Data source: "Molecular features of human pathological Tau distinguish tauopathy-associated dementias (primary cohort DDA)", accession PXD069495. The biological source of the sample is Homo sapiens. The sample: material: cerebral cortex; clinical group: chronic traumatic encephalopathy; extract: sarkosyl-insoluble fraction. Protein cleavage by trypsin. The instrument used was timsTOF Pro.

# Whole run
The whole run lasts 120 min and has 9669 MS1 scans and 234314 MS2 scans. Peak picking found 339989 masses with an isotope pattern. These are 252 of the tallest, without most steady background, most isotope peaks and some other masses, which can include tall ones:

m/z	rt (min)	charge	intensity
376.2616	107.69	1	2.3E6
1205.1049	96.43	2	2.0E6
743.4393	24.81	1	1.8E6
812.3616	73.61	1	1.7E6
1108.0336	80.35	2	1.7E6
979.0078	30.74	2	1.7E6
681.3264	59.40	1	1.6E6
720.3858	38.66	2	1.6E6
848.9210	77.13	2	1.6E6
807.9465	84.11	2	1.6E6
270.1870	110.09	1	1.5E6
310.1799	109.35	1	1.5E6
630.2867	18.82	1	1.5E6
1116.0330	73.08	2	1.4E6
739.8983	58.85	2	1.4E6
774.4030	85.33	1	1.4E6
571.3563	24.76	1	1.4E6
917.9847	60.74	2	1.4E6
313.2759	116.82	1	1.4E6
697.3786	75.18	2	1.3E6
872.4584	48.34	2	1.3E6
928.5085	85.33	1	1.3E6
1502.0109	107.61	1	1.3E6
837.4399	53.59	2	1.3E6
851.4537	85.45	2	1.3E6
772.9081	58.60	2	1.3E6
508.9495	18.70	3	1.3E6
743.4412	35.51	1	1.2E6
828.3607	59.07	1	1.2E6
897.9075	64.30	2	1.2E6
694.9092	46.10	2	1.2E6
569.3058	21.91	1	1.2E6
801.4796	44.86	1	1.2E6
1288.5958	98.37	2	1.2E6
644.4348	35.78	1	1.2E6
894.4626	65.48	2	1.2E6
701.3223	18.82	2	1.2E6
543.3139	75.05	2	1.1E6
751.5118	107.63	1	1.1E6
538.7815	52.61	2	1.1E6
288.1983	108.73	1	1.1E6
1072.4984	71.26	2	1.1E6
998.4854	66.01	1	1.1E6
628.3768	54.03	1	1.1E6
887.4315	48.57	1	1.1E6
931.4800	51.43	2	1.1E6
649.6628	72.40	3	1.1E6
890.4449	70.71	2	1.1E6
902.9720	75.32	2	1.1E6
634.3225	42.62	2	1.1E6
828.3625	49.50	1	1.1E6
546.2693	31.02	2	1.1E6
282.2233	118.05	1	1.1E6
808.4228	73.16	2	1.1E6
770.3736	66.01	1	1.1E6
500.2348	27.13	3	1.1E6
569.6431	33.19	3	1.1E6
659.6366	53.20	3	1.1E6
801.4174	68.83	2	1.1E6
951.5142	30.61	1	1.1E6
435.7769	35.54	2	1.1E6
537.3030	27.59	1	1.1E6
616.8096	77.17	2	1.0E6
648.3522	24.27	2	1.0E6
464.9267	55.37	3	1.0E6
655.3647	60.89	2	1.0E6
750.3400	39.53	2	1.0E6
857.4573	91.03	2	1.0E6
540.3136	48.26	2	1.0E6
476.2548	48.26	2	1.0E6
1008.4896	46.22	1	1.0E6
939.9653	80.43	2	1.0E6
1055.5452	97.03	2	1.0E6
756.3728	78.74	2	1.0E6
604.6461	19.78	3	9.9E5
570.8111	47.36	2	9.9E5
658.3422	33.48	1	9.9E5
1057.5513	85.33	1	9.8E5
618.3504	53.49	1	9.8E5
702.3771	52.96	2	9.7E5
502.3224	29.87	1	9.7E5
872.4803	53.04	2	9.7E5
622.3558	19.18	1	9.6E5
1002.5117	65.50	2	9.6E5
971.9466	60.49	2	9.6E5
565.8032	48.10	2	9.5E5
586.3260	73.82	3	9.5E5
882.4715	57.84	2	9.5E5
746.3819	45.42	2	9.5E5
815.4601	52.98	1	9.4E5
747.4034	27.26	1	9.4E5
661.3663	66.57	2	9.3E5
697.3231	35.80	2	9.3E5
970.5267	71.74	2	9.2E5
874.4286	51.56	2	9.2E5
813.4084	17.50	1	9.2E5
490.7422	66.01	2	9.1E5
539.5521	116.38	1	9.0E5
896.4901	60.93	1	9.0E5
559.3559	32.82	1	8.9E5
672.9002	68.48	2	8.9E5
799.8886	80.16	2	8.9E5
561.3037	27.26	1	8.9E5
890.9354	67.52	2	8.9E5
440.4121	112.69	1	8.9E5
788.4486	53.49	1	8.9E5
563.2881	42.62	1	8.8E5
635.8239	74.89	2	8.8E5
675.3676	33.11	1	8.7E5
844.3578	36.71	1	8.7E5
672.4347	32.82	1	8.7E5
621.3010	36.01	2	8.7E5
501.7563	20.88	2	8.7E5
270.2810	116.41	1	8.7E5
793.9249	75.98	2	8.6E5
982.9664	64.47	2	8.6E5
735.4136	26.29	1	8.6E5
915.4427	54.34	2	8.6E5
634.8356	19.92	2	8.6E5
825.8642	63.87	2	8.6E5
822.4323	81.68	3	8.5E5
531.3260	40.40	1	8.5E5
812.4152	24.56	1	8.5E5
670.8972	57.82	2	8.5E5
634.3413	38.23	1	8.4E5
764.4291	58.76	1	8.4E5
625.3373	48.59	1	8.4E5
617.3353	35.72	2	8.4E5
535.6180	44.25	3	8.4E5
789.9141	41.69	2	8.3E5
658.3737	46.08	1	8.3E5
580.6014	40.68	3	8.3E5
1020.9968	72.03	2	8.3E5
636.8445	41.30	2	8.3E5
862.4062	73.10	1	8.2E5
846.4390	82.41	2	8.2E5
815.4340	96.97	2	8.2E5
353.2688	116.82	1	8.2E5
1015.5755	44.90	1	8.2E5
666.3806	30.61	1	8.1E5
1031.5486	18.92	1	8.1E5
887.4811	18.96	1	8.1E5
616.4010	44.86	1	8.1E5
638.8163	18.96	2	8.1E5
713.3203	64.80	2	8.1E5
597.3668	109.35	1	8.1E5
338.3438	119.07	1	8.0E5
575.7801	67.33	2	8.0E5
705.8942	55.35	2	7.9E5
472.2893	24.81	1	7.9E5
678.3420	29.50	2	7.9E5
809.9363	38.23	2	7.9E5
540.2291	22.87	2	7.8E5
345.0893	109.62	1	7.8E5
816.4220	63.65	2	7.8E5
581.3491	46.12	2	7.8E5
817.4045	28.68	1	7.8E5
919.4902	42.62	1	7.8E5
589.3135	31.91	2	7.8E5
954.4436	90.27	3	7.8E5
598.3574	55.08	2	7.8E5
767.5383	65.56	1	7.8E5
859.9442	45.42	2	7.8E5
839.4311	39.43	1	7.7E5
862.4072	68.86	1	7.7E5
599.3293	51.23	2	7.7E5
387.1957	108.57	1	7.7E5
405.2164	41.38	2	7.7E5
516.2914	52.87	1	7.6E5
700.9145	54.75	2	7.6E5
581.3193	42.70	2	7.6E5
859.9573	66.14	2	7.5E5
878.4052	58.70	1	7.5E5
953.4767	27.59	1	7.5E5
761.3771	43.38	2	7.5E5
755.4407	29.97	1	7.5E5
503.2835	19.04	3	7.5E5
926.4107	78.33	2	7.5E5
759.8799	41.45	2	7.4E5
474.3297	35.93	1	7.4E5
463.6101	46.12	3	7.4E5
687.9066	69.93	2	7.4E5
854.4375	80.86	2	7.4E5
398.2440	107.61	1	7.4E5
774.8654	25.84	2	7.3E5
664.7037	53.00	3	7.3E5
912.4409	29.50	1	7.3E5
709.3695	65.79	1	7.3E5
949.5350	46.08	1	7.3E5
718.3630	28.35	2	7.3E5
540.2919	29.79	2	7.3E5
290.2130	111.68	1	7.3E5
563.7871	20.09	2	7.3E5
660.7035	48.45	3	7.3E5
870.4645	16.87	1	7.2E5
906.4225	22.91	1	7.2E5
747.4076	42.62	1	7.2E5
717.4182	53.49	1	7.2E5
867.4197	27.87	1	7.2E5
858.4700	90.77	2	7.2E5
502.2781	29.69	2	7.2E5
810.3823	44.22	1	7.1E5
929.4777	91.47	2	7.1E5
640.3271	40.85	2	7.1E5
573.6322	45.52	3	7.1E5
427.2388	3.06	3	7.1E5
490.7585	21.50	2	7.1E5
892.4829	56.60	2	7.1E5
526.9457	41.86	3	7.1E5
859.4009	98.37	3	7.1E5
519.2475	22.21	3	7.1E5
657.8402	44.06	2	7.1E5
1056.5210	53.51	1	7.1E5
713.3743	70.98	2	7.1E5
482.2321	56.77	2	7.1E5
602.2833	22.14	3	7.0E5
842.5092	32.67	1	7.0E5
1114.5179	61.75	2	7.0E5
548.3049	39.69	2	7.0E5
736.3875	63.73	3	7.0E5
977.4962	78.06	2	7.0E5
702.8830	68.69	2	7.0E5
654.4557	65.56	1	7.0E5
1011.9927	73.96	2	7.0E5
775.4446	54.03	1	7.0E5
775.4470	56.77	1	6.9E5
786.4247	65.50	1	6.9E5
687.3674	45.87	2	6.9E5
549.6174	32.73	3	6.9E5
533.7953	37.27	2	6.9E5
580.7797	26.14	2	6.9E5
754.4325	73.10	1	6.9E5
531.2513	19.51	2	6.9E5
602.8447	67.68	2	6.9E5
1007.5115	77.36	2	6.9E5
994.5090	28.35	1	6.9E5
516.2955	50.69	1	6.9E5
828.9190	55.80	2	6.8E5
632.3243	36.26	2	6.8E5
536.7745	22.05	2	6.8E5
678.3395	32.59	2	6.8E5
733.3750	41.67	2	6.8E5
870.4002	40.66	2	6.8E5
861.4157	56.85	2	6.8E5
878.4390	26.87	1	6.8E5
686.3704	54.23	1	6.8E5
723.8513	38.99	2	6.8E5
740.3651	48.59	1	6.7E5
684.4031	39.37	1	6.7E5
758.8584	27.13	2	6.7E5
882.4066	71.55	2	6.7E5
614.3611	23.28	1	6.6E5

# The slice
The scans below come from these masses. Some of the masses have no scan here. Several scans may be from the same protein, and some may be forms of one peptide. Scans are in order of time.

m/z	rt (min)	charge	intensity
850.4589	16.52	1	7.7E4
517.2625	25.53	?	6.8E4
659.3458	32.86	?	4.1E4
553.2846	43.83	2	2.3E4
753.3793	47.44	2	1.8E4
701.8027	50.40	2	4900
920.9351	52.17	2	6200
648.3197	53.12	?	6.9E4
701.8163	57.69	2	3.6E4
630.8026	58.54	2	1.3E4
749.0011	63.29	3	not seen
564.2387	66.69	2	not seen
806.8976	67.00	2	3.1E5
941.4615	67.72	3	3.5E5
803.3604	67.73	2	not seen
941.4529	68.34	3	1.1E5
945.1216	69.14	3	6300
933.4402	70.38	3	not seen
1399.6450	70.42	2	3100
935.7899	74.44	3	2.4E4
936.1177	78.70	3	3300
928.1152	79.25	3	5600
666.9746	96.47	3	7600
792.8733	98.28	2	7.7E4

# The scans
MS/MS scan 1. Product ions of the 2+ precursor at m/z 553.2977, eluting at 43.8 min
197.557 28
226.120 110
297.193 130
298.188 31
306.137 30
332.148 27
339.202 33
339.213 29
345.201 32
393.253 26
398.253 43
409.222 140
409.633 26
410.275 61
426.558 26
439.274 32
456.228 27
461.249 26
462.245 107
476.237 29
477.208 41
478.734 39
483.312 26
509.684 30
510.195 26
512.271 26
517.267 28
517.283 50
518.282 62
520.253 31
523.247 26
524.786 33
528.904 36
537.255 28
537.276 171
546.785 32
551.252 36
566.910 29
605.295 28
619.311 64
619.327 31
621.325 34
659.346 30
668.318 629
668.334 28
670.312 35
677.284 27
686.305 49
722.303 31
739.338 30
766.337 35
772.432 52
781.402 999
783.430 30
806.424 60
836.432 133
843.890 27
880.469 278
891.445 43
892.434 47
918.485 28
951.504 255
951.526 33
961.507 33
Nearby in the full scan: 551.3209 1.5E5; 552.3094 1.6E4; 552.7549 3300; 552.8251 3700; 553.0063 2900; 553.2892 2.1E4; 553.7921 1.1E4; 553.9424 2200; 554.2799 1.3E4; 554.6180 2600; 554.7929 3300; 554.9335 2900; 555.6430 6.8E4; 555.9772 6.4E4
Proposed peptides:
* GPAVLMQAYR [almost certain, 99%]
Labelled peaks:
226.120 → b3
409.222 → y3
520.253 → y4-NH3
524.786 → y9^2+
537.276 → y4
668.318 → y5
781.402 → y6
880.469 → y7
951.504 → y8

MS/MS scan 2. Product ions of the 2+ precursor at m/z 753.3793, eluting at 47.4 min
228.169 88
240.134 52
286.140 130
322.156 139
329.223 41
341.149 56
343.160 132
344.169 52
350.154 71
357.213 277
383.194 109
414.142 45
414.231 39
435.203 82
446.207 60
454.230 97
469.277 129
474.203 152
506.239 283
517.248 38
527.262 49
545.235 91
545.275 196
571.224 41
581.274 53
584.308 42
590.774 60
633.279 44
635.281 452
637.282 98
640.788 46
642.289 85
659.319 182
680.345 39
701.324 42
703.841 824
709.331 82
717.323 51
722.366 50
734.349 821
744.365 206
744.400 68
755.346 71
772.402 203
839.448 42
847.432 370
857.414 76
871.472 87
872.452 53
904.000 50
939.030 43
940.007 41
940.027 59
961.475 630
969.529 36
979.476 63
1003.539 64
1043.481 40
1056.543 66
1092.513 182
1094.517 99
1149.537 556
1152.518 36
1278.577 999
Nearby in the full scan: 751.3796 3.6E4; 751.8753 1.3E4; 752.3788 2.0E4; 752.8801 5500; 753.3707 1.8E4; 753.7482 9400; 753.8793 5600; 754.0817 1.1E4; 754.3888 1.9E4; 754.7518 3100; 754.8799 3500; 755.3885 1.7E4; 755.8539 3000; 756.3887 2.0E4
Proposed peptides:
* VKEGMNIVEAMER [almost certain, 99%]
Labelled peaks:
228.169 → b2
357.213 → b3
414.231 → b4
435.203 → y3
446.207 → internal-KEGM
506.239 → y4
527.262 → b5-H2O
545.275 → b5
635.281 → y5
642.289 → b6-NH3
659.319 → b6
703.841 → y12^2+
717.323 → y6-NH3
734.349 → y6
744.365 → precursor-H2O^2+
772.402 → b7
847.432 → y7
871.472 → b8
961.475 → y8
1092.513 → y9
1149.537 → y10
1278.577 → y11

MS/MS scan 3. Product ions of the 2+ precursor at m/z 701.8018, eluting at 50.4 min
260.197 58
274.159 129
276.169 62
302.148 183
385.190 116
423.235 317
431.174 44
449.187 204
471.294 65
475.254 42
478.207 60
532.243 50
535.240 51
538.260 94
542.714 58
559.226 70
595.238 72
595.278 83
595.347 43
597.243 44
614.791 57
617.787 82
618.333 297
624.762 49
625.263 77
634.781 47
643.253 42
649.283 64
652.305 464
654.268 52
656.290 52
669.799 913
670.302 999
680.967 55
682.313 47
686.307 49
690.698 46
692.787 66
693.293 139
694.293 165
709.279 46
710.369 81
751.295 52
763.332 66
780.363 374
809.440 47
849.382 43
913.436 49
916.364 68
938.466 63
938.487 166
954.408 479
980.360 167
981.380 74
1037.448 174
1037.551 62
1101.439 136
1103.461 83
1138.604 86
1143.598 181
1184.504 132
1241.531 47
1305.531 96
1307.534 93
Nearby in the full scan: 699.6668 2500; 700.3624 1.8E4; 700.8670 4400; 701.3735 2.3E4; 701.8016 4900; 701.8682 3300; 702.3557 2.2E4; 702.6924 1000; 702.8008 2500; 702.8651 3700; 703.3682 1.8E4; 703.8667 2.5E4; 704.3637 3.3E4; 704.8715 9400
Proposed peptides:
* PGFM(ox)C(pam)QGGDFTR [almost certain, 99%]
Labelled peaks:
274.159 → a3
276.169 → y2
302.148 → b3
385.190 → b4-CH4SO
423.235 → y3
431.174 → b4-H2O
449.187 → b4
538.260 → y4
542.714 → y9-NH3^2+
595.278 → y5
624.762 → y10^2+
652.305 → y6
669.799 → precursor-CH4SO^2+
670.302 → precursor-CH4SO^2+ 13C
692.787 → precursor-H2O^2+
693.293 → precursor-NH3^2+
751.295 → b6
763.332 → y7-NH3
780.363 → y7
916.364 → b9-CH4SO
954.408 → y8
980.360 → b9
1037.448 → y9-CH4SO
1101.439 → y9
1241.531 → y11-CH4SO
1305.531 → y11

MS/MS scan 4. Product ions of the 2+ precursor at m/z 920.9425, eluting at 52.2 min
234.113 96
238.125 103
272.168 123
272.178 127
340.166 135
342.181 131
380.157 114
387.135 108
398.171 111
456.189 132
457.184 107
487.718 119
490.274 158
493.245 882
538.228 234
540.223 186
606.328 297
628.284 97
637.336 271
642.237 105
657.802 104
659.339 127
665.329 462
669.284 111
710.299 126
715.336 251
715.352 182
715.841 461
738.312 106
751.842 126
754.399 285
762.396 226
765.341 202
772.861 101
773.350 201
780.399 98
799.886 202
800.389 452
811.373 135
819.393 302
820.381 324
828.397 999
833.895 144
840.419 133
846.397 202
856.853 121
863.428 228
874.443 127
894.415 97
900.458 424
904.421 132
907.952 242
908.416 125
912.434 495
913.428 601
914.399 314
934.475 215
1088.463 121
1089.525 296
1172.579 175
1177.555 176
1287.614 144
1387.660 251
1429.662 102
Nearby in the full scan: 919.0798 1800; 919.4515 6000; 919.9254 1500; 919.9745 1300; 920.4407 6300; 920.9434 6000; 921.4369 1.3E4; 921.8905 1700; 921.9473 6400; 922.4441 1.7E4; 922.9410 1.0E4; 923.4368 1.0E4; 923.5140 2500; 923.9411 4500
Proposed peptides:
* NAGPNTNGSQFFIC(pam)TAK [almost certain, 99%]
Labelled peaks:
340.166 → b4
493.245 → y4
538.228 → b6-NH3
606.328 → y5
669.284 → b7
799.886 → y14^2+
819.393 → y15-H2O^2+
828.397 → y15^2+
900.458 → y7
912.434 → precursor-NH3^2+
1088.463 → b11
1172.579 → y10
1387.660 → y12

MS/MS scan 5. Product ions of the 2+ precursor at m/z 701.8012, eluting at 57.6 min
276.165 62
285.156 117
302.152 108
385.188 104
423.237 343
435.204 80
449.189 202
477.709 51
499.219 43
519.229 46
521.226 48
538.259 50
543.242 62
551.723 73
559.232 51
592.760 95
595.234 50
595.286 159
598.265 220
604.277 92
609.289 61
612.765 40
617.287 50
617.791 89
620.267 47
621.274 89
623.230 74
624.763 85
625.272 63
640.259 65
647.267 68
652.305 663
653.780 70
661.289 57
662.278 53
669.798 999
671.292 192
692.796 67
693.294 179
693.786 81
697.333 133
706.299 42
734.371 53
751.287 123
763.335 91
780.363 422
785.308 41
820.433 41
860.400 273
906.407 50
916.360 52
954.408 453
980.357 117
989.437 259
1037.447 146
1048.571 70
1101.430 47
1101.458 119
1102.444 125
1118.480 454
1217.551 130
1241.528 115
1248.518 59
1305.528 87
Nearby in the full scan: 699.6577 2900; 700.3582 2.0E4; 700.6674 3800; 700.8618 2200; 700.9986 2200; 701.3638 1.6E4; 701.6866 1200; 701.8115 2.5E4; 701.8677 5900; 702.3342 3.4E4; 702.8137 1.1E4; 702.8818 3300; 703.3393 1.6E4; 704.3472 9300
The same precursor as scan 3, but 7 min later. Recurring here: that scan's y4, y5, y6, y7, y8, y9, y10^2+ and y11.
Proposed peptides:
* PGFM(ox)C(pam)QGGDFTR [almost certain, 99%]
Labelled peaks:
276.165 → y2
302.152 → b3
385.188 → b4-CH4SO
423.237 → y3
449.189 → b4
477.709 → y8^2+
521.226 → y4-NH3
538.259 → y4
559.232 → b5-CH4SO
592.760 → y10-CH4SO^2+
595.234 → a5
595.286 → y5
623.230 → b5
624.763 → y10^2+
652.305 → y6
669.798 → precursor-CH4SO^2+
692.796 → precursor-H2O^2+
693.294 → precursor-NH3^2+
751.287 → b6
763.335 → y7-NH3
780.363 → y7
916.360 → b9-CH4SO
954.408 → y8
980.357 → b9
1037.447 → y9-CH4SO
1101.458 → y9
1248.518 → y10
1305.528 → y11

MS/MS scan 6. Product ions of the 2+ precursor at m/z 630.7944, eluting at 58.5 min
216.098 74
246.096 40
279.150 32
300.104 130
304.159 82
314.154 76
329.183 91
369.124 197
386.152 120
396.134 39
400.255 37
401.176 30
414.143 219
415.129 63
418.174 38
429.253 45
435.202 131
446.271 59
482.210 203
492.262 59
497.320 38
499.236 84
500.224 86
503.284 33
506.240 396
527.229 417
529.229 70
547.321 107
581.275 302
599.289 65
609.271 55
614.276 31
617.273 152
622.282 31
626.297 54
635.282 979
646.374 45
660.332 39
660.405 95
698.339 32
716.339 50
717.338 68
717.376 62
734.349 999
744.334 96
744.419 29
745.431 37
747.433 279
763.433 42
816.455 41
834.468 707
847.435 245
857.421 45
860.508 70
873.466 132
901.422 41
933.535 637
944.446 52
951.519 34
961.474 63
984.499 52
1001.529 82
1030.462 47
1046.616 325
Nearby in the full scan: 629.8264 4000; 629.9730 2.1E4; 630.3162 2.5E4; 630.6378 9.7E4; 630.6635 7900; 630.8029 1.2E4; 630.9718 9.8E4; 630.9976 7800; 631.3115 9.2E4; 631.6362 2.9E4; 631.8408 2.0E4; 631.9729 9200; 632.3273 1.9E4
Compared with scan 2, the neutral mass is about 245.17 Da lighter. The peaks in common include that scan's y3, y4, y5, y6, y7 and y8. Shifted by that mass: that scan's b5 to 300.104 (b3 here), b6 to 414.143 (b4 here), b7 to 527.229 (b5 here), b8 to 626.297 (b6 here).
Proposed peptides:
* (pyro)-EGMNIVEAMER [more likely than not, 75%]
Labelled peaks:
300.104 → b3
304.159 → y2
386.152 → a4
396.134 → b4-H2O
414.143 → b4
418.174 → y3-NH3
435.202 → y3
499.236 → a5
506.240 → y4
527.229 → b5
609.271 → b6-NH3
617.273 → y5-H2O
622.282 → precursor-NH3^2+
626.297 → b6
635.282 → y5
716.339 → y6-H2O
734.349 → y6
847.435 → y7
944.446 → y8-NH3
961.474 → y8

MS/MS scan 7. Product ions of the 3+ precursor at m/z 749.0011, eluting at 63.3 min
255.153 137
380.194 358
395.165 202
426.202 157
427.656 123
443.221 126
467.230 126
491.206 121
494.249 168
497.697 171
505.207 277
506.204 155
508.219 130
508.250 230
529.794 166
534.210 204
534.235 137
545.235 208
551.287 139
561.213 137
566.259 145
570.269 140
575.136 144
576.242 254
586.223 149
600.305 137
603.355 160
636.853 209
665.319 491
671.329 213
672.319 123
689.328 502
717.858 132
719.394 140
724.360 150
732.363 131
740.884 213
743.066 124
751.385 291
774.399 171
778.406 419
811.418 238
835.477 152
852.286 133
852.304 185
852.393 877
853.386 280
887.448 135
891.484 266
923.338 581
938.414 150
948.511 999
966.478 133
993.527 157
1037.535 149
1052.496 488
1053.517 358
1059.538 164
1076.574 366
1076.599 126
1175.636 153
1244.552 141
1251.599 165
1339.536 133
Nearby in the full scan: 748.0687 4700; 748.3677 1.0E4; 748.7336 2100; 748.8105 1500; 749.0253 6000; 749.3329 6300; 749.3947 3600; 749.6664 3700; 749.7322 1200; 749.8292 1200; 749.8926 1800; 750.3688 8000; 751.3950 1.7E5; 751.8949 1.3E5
Proposed peptides: no peptide assigned

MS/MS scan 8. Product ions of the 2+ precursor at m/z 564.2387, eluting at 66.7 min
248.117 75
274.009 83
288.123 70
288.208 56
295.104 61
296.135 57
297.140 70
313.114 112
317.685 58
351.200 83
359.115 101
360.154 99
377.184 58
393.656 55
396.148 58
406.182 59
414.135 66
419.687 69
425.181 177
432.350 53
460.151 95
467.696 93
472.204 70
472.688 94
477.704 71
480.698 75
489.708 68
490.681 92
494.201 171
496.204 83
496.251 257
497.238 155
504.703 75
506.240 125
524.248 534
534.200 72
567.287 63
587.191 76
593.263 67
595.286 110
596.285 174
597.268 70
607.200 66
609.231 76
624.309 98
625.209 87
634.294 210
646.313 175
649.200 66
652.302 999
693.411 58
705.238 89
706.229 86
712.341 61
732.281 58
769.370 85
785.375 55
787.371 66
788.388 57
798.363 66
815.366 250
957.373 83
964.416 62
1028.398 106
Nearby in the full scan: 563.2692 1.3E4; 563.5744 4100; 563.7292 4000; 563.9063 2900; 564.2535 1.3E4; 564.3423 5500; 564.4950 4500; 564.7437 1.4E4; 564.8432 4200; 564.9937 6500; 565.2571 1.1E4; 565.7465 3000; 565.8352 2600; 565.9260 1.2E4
Compared with scan 5, the neutral mass is about 275.12 Da lighter. The peaks in common include that scan's y5, y6 and y8^2+. Shifted by that mass: that scan's b9 to 705.238 (b6 here).
Proposed peptides:
* (ac)-MC(pam)QGGDFTR [highly likely, 95%]
Labelled peaks:
477.704 → y8^2+
595.286 → y5
634.294 → y6-H2O
652.302 → y6
705.238 → b6

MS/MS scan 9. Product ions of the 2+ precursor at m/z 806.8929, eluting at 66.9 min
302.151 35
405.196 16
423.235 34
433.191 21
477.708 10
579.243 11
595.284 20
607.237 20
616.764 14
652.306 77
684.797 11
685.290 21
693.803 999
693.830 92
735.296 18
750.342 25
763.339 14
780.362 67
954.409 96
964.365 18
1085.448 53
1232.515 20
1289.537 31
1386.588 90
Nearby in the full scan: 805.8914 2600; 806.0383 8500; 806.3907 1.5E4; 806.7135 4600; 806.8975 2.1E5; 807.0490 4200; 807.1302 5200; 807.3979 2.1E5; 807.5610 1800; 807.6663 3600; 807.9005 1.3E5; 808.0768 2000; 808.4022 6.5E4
Against scan 3, this peptide measures about 210.18 Da heavier. Recurring here: scan 3's y3, y5, y6, y7 and y8.
Proposed peptides:
* IIPGFMC(pam)QGGDFTR [almost certain, 99%]
Labelled peaks:
302.151 → internal-PGF
423.235 → y3
433.191 → internal-PGFM
477.708 → y8^2+
595.284 → y5
607.237 → internal-PGFMC(pam)
616.764 → y10^2+
652.306 → y6
684.797 → y12-H2O^2+
685.290 → y12-NH3^2+
693.803 → y12^2+
735.296 → internal-PGFMC(pam)Q
750.342 → y13^2+
763.339 → y7-NH3
780.362 → y7
954.409 → y8
1085.448 → y9
1232.515 → y10
1289.537 → y11
1386.588 → y12

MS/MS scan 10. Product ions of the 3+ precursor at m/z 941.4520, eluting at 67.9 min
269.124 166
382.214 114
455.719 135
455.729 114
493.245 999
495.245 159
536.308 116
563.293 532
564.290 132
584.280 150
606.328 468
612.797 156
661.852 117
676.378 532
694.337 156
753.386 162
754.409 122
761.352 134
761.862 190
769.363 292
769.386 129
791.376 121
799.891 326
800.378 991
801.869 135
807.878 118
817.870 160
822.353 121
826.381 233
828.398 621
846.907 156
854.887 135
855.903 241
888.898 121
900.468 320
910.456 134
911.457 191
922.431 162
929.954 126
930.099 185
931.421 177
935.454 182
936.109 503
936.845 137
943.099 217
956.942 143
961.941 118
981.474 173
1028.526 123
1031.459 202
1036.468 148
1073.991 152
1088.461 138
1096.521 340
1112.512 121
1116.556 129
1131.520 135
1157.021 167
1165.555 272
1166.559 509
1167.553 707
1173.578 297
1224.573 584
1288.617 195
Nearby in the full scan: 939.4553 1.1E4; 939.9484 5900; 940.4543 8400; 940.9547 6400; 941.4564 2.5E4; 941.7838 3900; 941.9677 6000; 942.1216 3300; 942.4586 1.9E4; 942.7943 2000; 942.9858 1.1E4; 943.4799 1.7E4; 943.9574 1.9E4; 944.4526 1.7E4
Against scan 4, the neutral mass is about 981.46 Da heavier. The peaks in common include that scan's y4, y5, y7, y14^2+ and y15^2+.
Proposed peptides:
* HTGPGILSM(ox)AN(deam)AGPNTNGSQFFIC(pam)TAK [almost certain, 98%]
Labelled peaks:
269.124 → internal-GPN
382.214 → b8^2+
455.729 → b9^2+
493.245 → y4
563.293 → b6
584.280 → b12^2+
606.328 → y5
612.797 → b13^2+
676.378 → b7
694.337 → y12^2+
753.386 → y6
791.376 → y14-NH3^2+
799.891 → y14^2+
828.398 → y15^2+
888.898 → b19-H2O^2+
900.468 → y7
910.456 → b9
935.454 → precursor-H2O^3+
956.942 → y18^2+
961.941 → b20^2+
981.474 → b10
1028.526 → y8
1073.991 → y20^2+
1096.521 → b11
1157.021 → b23-NH3^2+
1165.555 → b23^2+
1167.553 → b12
1224.573 → b13

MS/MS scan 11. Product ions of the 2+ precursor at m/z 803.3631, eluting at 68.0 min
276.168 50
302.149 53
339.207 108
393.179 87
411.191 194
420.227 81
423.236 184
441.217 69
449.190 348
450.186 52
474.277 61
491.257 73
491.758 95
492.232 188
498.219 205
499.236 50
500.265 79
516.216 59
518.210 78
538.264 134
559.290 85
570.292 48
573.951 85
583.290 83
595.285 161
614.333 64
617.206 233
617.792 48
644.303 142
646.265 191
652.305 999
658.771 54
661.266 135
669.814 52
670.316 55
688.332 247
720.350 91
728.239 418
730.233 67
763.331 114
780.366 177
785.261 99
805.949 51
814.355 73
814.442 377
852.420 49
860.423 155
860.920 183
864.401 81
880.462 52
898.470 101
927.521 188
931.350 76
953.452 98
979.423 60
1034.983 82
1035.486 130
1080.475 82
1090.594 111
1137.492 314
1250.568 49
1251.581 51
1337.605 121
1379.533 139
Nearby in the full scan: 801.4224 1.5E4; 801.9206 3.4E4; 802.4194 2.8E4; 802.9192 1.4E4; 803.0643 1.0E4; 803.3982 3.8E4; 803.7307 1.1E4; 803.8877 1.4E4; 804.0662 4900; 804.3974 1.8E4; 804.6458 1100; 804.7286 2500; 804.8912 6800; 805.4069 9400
Against scan 9, this peptide measures about 7.06 Da lighter. Shared peaks include that scan's y3, y5, y6 and y7. Shifted by that mass: that scan's y12 to 1379.533.
Proposed peptides:
* IIPGFM(ox)C(triox)QGGDFTR [about even, 55%]
* IIP(ox)GFMC(triox)QGGDFTR [less likely, 35%]
The fragments leave the site open.
Labelled peaks for the first candidate:
276.168 → y2
302.149 → internal-PGF
423.236 → y3
538.264 → y4
595.285 → y5
652.305 → y6
728.239 → internal-PGFM(ox)C(triox)Q
763.331 → y7-NH3
780.366 → y7
931.350 → y8
1379.533 → y12

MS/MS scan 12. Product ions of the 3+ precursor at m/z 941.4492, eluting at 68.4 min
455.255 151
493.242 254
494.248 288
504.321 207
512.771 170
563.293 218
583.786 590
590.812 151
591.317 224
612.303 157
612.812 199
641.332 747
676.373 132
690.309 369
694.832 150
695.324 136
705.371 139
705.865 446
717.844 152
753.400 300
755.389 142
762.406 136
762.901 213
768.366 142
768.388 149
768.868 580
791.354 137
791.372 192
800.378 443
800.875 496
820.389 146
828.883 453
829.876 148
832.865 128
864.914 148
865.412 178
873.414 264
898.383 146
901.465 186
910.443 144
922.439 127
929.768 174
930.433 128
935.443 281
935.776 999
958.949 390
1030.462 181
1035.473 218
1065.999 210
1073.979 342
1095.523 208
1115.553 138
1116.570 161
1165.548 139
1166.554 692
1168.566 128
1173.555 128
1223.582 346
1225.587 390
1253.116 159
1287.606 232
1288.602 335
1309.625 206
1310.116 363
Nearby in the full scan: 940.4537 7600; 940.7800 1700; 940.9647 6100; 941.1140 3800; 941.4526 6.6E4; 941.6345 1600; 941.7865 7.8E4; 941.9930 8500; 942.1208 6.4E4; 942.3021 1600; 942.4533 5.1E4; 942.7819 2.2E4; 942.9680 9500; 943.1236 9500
Same precursor as scan 10 and at about the same time. A modification may sit on another residue here, which would move the fragments between the two sites. The peaks in common include that scan's b6, b7, b9, b23^2+, y4, y6 and y20^2+.
Proposed peptides:
* HTGPGILSM(ox)ANAGPNTN(deam)GSQFFIC(pam)TAK [about even, 60%]
Labelled peaks:
493.242 → y4
563.293 → b6
583.786 → b12^2+
612.303 → b13^2+
676.373 → b7
694.832 → y12^2+
717.844 → b15^2+
753.400 → y6
768.366 → b16^2+
791.372 → y14-H2O^2+
800.378 → y14^2+
800.875 → y14^2+ 13C
828.883 → y15^2+
910.443 → b9
935.443 → precursor-H2O^3+
935.776 → precursor-NH3^3+
1030.462 → y19^2+
1035.473 → b21^2+
1073.979 → y20^2+
1095.523 → b11
1115.553 → y9
1165.548 → b23^2+
1166.554 → b12
1223.582 → b13
1287.606 → y11
1288.602 → y11 13C

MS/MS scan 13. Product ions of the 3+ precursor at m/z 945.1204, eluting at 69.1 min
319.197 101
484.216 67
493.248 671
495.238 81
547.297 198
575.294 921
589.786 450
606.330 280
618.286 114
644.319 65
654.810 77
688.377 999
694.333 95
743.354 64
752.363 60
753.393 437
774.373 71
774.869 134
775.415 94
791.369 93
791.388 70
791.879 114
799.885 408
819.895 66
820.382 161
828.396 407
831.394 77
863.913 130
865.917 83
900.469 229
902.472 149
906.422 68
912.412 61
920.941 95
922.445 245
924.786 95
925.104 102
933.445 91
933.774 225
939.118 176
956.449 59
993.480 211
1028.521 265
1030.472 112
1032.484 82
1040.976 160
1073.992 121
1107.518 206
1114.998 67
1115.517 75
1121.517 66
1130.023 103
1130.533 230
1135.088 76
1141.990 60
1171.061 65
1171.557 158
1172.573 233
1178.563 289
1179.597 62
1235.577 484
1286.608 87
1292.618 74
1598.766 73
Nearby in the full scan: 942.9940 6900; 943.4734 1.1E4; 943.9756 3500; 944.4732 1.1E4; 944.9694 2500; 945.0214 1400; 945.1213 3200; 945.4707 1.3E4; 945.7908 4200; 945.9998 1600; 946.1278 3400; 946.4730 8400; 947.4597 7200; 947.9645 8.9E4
Proposed peptides:
* HTGPGILS(fo)MANAGPNTNGSQFFIC(pam)TAK [less likely, 35%]
* HT(fo)GPGILSMANAGPNTNGSQFFIC(pam)TAK [less likely, 10%]
The fragments leave the site open.
Labelled peaks for the first candidate:
319.197 → y3
484.216 → internal-PNTNG
493.248 → y4
589.786 → b12^2+
606.330 → y5
618.286 → b13^2+
694.333 → y12^2+
753.393 → y6
774.373 → b16^2+
791.369 → y14-NH3^2+
799.885 → y14^2+
819.895 → y15-NH3^2+
828.396 → y15^2+
831.394 → b17^2+
863.913 → y16^2+
900.469 → y7
912.412 → y17-NH3^2+
920.941 → y17^2+
922.445 → b9
939.118 → precursor-H2O^3+
956.449 → y18^2+
993.480 → b10
1028.521 → y8
1032.484 → b21-NH3^2+
1040.976 → b21^2+
1107.518 → b11
1171.061 → b23^2+
1171.557 → b23^2+ 13C
1172.573 → y10
1178.563 → b12
1235.577 → b13
1286.608 → y11
1598.766 → y14

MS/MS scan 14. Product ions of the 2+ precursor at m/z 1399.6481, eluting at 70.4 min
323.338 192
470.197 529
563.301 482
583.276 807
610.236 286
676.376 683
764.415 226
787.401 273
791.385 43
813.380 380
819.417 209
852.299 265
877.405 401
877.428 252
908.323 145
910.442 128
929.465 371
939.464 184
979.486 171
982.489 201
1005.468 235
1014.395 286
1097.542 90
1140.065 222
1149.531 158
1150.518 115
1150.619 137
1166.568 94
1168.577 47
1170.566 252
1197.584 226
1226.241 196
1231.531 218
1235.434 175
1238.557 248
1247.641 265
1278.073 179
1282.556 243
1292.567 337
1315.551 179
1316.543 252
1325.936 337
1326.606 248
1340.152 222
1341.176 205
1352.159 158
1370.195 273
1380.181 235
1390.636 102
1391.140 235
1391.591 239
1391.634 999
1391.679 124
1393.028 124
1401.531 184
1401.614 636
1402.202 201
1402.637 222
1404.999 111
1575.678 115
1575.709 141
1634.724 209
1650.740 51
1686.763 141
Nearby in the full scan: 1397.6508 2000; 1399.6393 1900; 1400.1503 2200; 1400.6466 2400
Proposed peptides: none found

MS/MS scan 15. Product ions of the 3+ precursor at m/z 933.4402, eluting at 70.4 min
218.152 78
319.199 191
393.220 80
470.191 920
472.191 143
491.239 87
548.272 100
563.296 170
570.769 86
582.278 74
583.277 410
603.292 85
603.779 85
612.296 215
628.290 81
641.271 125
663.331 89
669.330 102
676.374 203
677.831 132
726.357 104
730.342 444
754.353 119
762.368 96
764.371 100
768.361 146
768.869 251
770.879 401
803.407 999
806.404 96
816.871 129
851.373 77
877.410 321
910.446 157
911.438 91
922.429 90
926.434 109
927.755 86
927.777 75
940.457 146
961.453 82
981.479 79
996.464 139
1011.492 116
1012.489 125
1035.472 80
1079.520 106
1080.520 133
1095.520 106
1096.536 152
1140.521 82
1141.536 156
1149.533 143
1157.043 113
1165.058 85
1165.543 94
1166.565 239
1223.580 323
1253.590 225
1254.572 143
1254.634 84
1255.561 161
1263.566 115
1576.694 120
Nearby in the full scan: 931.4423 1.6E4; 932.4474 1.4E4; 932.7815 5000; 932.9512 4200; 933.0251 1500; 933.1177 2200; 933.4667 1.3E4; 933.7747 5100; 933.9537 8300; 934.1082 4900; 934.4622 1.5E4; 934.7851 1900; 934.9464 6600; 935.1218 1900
Compared with scan 10, the neutral mass is about 24.04 Da lighter. Shared peaks include scan 10's b6, b7, b9 and b10.
Proposed peptides:
* HTGPGILSM(ox)ANAGPNTNGSQFFIC(triox)TAK [highly likely, 90%]
Labelled peaks:
218.152 → y2
319.199 → y3
470.191 → y4
491.239 → b10^2+
548.272 → b11^2+
563.296 → b6
583.277 → y5
603.292 → b13-H2O^2+
603.779 → b13-NH3^2+
612.296 → b13^2+
676.374 → b7
730.342 → y6
768.361 → b16^2+
768.869 → b16^2+ 13C
816.871 → y15^2+
877.410 → y7
910.446 → b9
927.755 → precursor-NH3^3+
961.453 → b20^2+
981.479 → b10
1095.520 → b11
1149.533 → y10
1165.058 → b23^2+
1166.565 → b12
1223.580 → b13
1263.566 → y11

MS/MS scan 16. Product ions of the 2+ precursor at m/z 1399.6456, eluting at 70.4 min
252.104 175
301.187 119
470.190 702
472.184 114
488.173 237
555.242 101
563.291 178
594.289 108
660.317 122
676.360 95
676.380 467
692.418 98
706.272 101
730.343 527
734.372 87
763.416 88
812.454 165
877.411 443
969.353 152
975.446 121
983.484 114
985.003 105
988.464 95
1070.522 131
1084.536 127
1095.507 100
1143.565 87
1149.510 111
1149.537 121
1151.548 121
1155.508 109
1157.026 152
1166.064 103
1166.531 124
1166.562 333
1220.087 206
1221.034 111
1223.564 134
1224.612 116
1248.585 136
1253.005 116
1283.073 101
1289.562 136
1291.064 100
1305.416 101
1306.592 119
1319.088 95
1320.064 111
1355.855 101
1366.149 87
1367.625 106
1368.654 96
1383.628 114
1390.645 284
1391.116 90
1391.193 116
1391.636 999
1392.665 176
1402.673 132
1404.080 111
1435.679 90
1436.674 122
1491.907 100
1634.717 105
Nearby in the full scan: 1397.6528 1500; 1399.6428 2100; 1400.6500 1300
Proposed peptides:
* HTGPGILSM(ox)ANAGPNTNGSQFFIC(triox)TAK [less likely, 35%]
Labelled peaks:
301.187 → y3-H2O
470.190 → y4
563.291 → b6
676.380 → b7
730.343 → y6
763.416 → b8
877.411 → y7
1095.507 → b11
1149.537 → y10
1166.064 → y22-H2O^2+
1166.531 → y22-NH3^2+
1166.562 → b12
1223.564 → b13
1291.064 → b25^2+
1390.645 → precursor-H2O^2+
1391.116 → precursor-NH3^2+

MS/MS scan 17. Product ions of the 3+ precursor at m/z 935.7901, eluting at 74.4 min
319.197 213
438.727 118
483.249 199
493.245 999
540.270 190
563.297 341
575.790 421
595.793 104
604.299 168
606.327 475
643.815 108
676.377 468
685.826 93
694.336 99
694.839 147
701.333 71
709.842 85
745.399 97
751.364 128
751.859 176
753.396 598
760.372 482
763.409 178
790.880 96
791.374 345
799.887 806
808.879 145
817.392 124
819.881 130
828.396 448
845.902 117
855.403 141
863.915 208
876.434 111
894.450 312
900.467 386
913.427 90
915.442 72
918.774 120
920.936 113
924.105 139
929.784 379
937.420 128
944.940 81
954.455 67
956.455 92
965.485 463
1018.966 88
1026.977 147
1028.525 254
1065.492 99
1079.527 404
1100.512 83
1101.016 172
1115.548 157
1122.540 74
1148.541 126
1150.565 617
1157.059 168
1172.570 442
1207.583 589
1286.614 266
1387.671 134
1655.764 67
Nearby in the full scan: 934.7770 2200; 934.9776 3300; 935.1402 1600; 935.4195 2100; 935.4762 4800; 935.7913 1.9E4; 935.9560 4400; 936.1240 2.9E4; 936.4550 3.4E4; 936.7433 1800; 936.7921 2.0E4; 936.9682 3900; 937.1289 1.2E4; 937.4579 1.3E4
Relative to scan 4, this peptide measures about 964.48 Da heavier. Shared peaks include scan 4's y4, y5, y7, y10, y12, y14^2+ and y15^2+.
Proposed peptides:
* HTGPGILSMANAGPNTNGSQFFIC(pam)TAK [almost certain, 99%]
Labelled peaks:
319.197 → y3
438.727 → b9-H2O^2+
483.249 → b10^2+
493.245 → y4
540.270 → b11^2+
563.297 → b6
575.790 → b12^2+
595.793 → b13-NH3^2+
604.299 → b13^2+
606.327 → y5
643.815 → y11^2+
676.377 → b7
685.826 → y12-NH3^2+
694.336 → y12^2+
694.839 → y12^2+ 13C
701.333 → b15-NH3^2+
709.842 → b15^2+
745.399 → b8-H2O
751.364 → y13^2+
751.859 → b16-NH3^2+
753.396 → y6
760.372 → b16^2+
763.409 → b8
790.880 → y14-H2O^2+
791.374 → y14-NH3^2+
799.887 → y14^2+
808.879 → b17-NH3^2+
817.392 → b17^2+
819.881 → y15-NH3^2+
828.396 → y15^2+
845.902 → b18^2+
855.403 → y16-NH3^2+
863.915 → y16^2+
876.434 → b9-H2O
894.450 → b9
900.467 → y7
920.936 → y17^2+
929.784 → precursor-H2O^3+
944.940 → b20-NH3^2+
956.455 → y18^2+
965.485 → b10
1026.977 → b21^2+
1028.525 → y8
1065.492 → y20^2+
1079.527 → b11
1100.512 → b22^2+
1101.016 → b22^2+ 13C
1115.548 → y9
1148.541 → b23-NH3^2+
1150.565 → b12
1157.059 → b23^2+
1172.570 → y10
1207.583 → b13
1286.614 → y11
1387.671 → y12
1655.764 → y15

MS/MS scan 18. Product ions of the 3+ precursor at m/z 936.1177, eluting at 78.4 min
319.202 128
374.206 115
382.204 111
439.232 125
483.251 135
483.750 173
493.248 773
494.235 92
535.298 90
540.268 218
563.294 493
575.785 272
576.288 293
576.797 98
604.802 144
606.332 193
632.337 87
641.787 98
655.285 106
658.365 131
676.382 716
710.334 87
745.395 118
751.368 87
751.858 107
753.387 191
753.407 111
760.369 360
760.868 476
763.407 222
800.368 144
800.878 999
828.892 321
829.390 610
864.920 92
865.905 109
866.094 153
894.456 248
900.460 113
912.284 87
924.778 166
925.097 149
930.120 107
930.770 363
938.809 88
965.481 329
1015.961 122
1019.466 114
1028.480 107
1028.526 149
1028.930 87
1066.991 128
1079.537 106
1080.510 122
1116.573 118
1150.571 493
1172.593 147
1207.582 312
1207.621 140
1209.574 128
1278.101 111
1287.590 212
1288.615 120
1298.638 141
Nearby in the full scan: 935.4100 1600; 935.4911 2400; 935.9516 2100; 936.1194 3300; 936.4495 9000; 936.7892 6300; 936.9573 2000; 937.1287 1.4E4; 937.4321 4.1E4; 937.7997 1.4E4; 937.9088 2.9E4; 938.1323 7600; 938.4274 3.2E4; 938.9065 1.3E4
Relative to scan 17, this peptide measures about 0.98 Da heavier. The peaks in common include that scan's b16^2+, y3, y4, y5, y6, y7, y8 and y10. Shifted by that mass, divided by the ion's charge: that scan's y11 to 1287.590, y13^2+ to 751.858, y14^2+ to 800.368, y15^2+ to 828.892.
Proposed peptides:
* HTGPGILSMANAGPNTN(deam)GSQFFIC(pam)TAK [highly likely, 95%]
Labelled peaks:
319.202 → y3
382.204 → b8^2+
483.251 → b10^2+
493.248 → y4
535.298 → a6
540.268 → b11^2+
563.294 → b6
575.785 → b12^2+
576.288 → b12^2+ 13C
606.332 → y5
658.365 → b7-H2O
676.382 → b7
745.395 → b8-H2O
751.368 → b16-H2O^2+
751.858 → y13^2+
753.387 → y6
760.369 → b16^2+
760.868 → b16^2+ 13C
763.407 → b8
800.368 → y14^2+
828.892 → y15^2+
829.390 → y15^2+ 13C
894.456 → b9
900.460 → y7
930.120 → precursor-H2O^3+
965.481 → b10
1028.526 → y8
1079.537 → b11
1150.571 → b12
1172.593 → y10
1207.582 → b13
1287.590 → y11

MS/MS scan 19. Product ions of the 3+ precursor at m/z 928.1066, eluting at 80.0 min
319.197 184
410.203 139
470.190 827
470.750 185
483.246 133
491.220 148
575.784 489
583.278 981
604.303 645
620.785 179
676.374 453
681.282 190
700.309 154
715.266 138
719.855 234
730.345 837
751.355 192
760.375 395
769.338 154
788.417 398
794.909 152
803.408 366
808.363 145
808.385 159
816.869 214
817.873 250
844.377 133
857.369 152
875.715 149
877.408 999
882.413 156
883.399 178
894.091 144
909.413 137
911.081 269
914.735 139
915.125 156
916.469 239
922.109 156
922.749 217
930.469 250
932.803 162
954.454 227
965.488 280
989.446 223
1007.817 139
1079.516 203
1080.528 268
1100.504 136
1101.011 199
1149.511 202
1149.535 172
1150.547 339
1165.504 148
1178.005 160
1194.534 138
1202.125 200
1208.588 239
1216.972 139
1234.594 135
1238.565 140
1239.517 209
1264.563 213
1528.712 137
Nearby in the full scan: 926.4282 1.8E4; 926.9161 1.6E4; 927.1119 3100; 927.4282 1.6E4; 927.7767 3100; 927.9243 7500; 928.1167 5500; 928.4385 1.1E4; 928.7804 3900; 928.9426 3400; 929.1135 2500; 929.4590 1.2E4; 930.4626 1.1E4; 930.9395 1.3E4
Proposed peptides:
* HTGPGILSMANAGPNTNGSQFFIC(triox)TAK [about even, 40%]
Labelled peaks:
319.197 → y3
470.190 → y4
483.246 → b10^2+
575.784 → b12^2+
583.278 → y5
604.303 → b13^2+
676.374 → b7
730.345 → y6
751.355 → b16-H2O^2+
760.375 → b16^2+
808.363 → y15-NH3^2+
808.385 → b17-H2O^2+
816.869 → y15^2+
877.408 → y7
882.413 → y26^3+
909.413 → y17^2+
922.109 → precursor-H2O^3+
965.488 → b10
1079.516 → b11
1080.528 → b11 13C
1100.504 → b22^2+
1101.011 → b22^2+ 13C
1149.535 → y10
1150.547 → b12

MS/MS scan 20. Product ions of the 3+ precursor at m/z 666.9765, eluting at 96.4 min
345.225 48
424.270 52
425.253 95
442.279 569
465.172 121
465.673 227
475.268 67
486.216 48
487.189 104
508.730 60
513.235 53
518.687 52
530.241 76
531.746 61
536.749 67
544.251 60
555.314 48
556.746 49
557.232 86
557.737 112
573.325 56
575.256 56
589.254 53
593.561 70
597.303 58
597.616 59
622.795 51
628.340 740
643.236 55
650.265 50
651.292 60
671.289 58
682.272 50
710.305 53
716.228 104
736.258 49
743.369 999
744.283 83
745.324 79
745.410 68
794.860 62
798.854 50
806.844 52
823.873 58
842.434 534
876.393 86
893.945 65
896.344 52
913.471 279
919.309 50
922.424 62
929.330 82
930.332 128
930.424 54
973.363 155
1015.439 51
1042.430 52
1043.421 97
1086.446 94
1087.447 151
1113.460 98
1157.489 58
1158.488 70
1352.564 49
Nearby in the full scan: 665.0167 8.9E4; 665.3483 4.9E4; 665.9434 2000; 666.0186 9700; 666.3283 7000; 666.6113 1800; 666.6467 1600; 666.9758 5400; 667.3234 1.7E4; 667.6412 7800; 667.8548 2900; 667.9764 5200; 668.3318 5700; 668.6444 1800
Proposed peptides:
* VNPTVFFDIAVDGEPLGR with an iron(III) ion in place of three protons (+52.911 Da); the site is not settled [about even, 40%]
Labelled peaks:
345.225 → y3
424.270 → y4-H2O
425.253 → y4-NH3
442.279 → y4
628.340 → y6
671.289 → y12^2+
743.369 → y7
842.434 → y8
913.471 → y9
973.363 → b8
1086.446 → b9
1157.489 → b10
1158.488 → b10 13C

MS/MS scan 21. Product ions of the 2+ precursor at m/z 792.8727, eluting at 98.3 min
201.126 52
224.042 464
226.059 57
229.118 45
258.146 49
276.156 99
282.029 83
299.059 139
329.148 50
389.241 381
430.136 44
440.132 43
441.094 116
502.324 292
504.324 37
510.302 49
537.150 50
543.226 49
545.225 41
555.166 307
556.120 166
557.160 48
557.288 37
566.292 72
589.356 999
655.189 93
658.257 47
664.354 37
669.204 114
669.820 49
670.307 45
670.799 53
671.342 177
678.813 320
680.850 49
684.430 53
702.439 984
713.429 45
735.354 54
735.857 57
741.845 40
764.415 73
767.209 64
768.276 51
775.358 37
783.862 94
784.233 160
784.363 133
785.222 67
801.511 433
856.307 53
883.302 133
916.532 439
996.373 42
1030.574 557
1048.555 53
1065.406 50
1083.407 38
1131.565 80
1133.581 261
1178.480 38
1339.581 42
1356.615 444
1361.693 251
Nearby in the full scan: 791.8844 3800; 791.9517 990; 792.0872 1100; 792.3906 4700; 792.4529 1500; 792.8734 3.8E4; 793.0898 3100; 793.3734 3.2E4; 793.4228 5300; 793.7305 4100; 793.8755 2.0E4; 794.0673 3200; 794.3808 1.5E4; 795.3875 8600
Proposed peptides: unassigned

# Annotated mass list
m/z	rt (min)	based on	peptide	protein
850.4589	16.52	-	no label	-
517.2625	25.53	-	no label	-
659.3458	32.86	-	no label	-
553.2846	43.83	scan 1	GPAVLMQAYR	SDHB
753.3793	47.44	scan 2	VKEGMNIVEAMER	PPIA
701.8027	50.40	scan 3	PGFM(ox)C(pam)QGGDFTR	PPIA (or a close relative)
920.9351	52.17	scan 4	NAGPNTNGSQFFIC(pam)TAK	PPIA (or a close relative)
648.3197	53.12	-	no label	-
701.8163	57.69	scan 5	PGFM(ox)C(pam)QGGDFTR	PPIA (or a close relative)
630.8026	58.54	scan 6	(pyro)-EGMNIVEAMER (uncertain)	PPIA, if the peptide is right
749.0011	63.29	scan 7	no label	-
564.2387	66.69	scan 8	(ac)-MC(pam)QGGDFTR	PPIA (or a close relative)
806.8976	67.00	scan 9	IIPGFMC(pam)QGGDFTR	PPIA (or a close relative)
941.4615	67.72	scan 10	HTGPGILSM(ox)AN(deam)AGPNTNGSQFFIC(pam)TAK	PPIA
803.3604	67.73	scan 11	IIPGFM(ox)C(triox)QGGDFTR (site uncertain)	PPIA (or a close relative)
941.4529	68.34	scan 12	HTGPGILSM(ox)ANAGPNTN(deam)GSQFFIC(pam)TAK (uncertain)	PPIA, if the peptide is right
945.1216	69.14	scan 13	HTGPGILS(fo)MANAGPNTNGSQFFIC(pam)TAK (only a guess)	PPIA, if the peptide is right
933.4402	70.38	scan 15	HTGPGILSM(ox)ANAGPNTNGSQFFIC(triox)TAK	PPIA
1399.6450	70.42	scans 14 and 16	HTGPGILSM(ox)ANAGPNTNGSQFFIC(triox)TAK (only a guess)	PPIA, if the peptide is right
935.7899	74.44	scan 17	HTGPGILSMANAGPNTNGSQFFIC(pam)TAK	PPIA
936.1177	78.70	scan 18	HTGPGILSMANAGPNTN(deam)GSQFFIC(pam)TAK	PPIA
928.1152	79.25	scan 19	HTGPGILSMANAGPNTNGSQFFIC(triox)TAK (only a guess)	PPIA, if the peptide is right
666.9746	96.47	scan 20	VNPTVFFDIAVDGEPLGR with an iron(III) ion in place of three protons (+52.911 Da) (unlocalised) (only a guess)	PPIA, if the peptide is right
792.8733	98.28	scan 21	no label	-

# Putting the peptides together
- Scans 2, 3, 4, 5, 8, 9, 10, 11, 15, 17 and 18: 6 peptides of Peptidyl-prolyl cis-trans isomerase A (PPIA, P62937). These scans cover residues 56-69, 92-118 and 132-144 of its 165 residues. 4 of the peptides could also come from a close relative. Scans 6, 12, 13, 16, 19 and 20 may belong here too.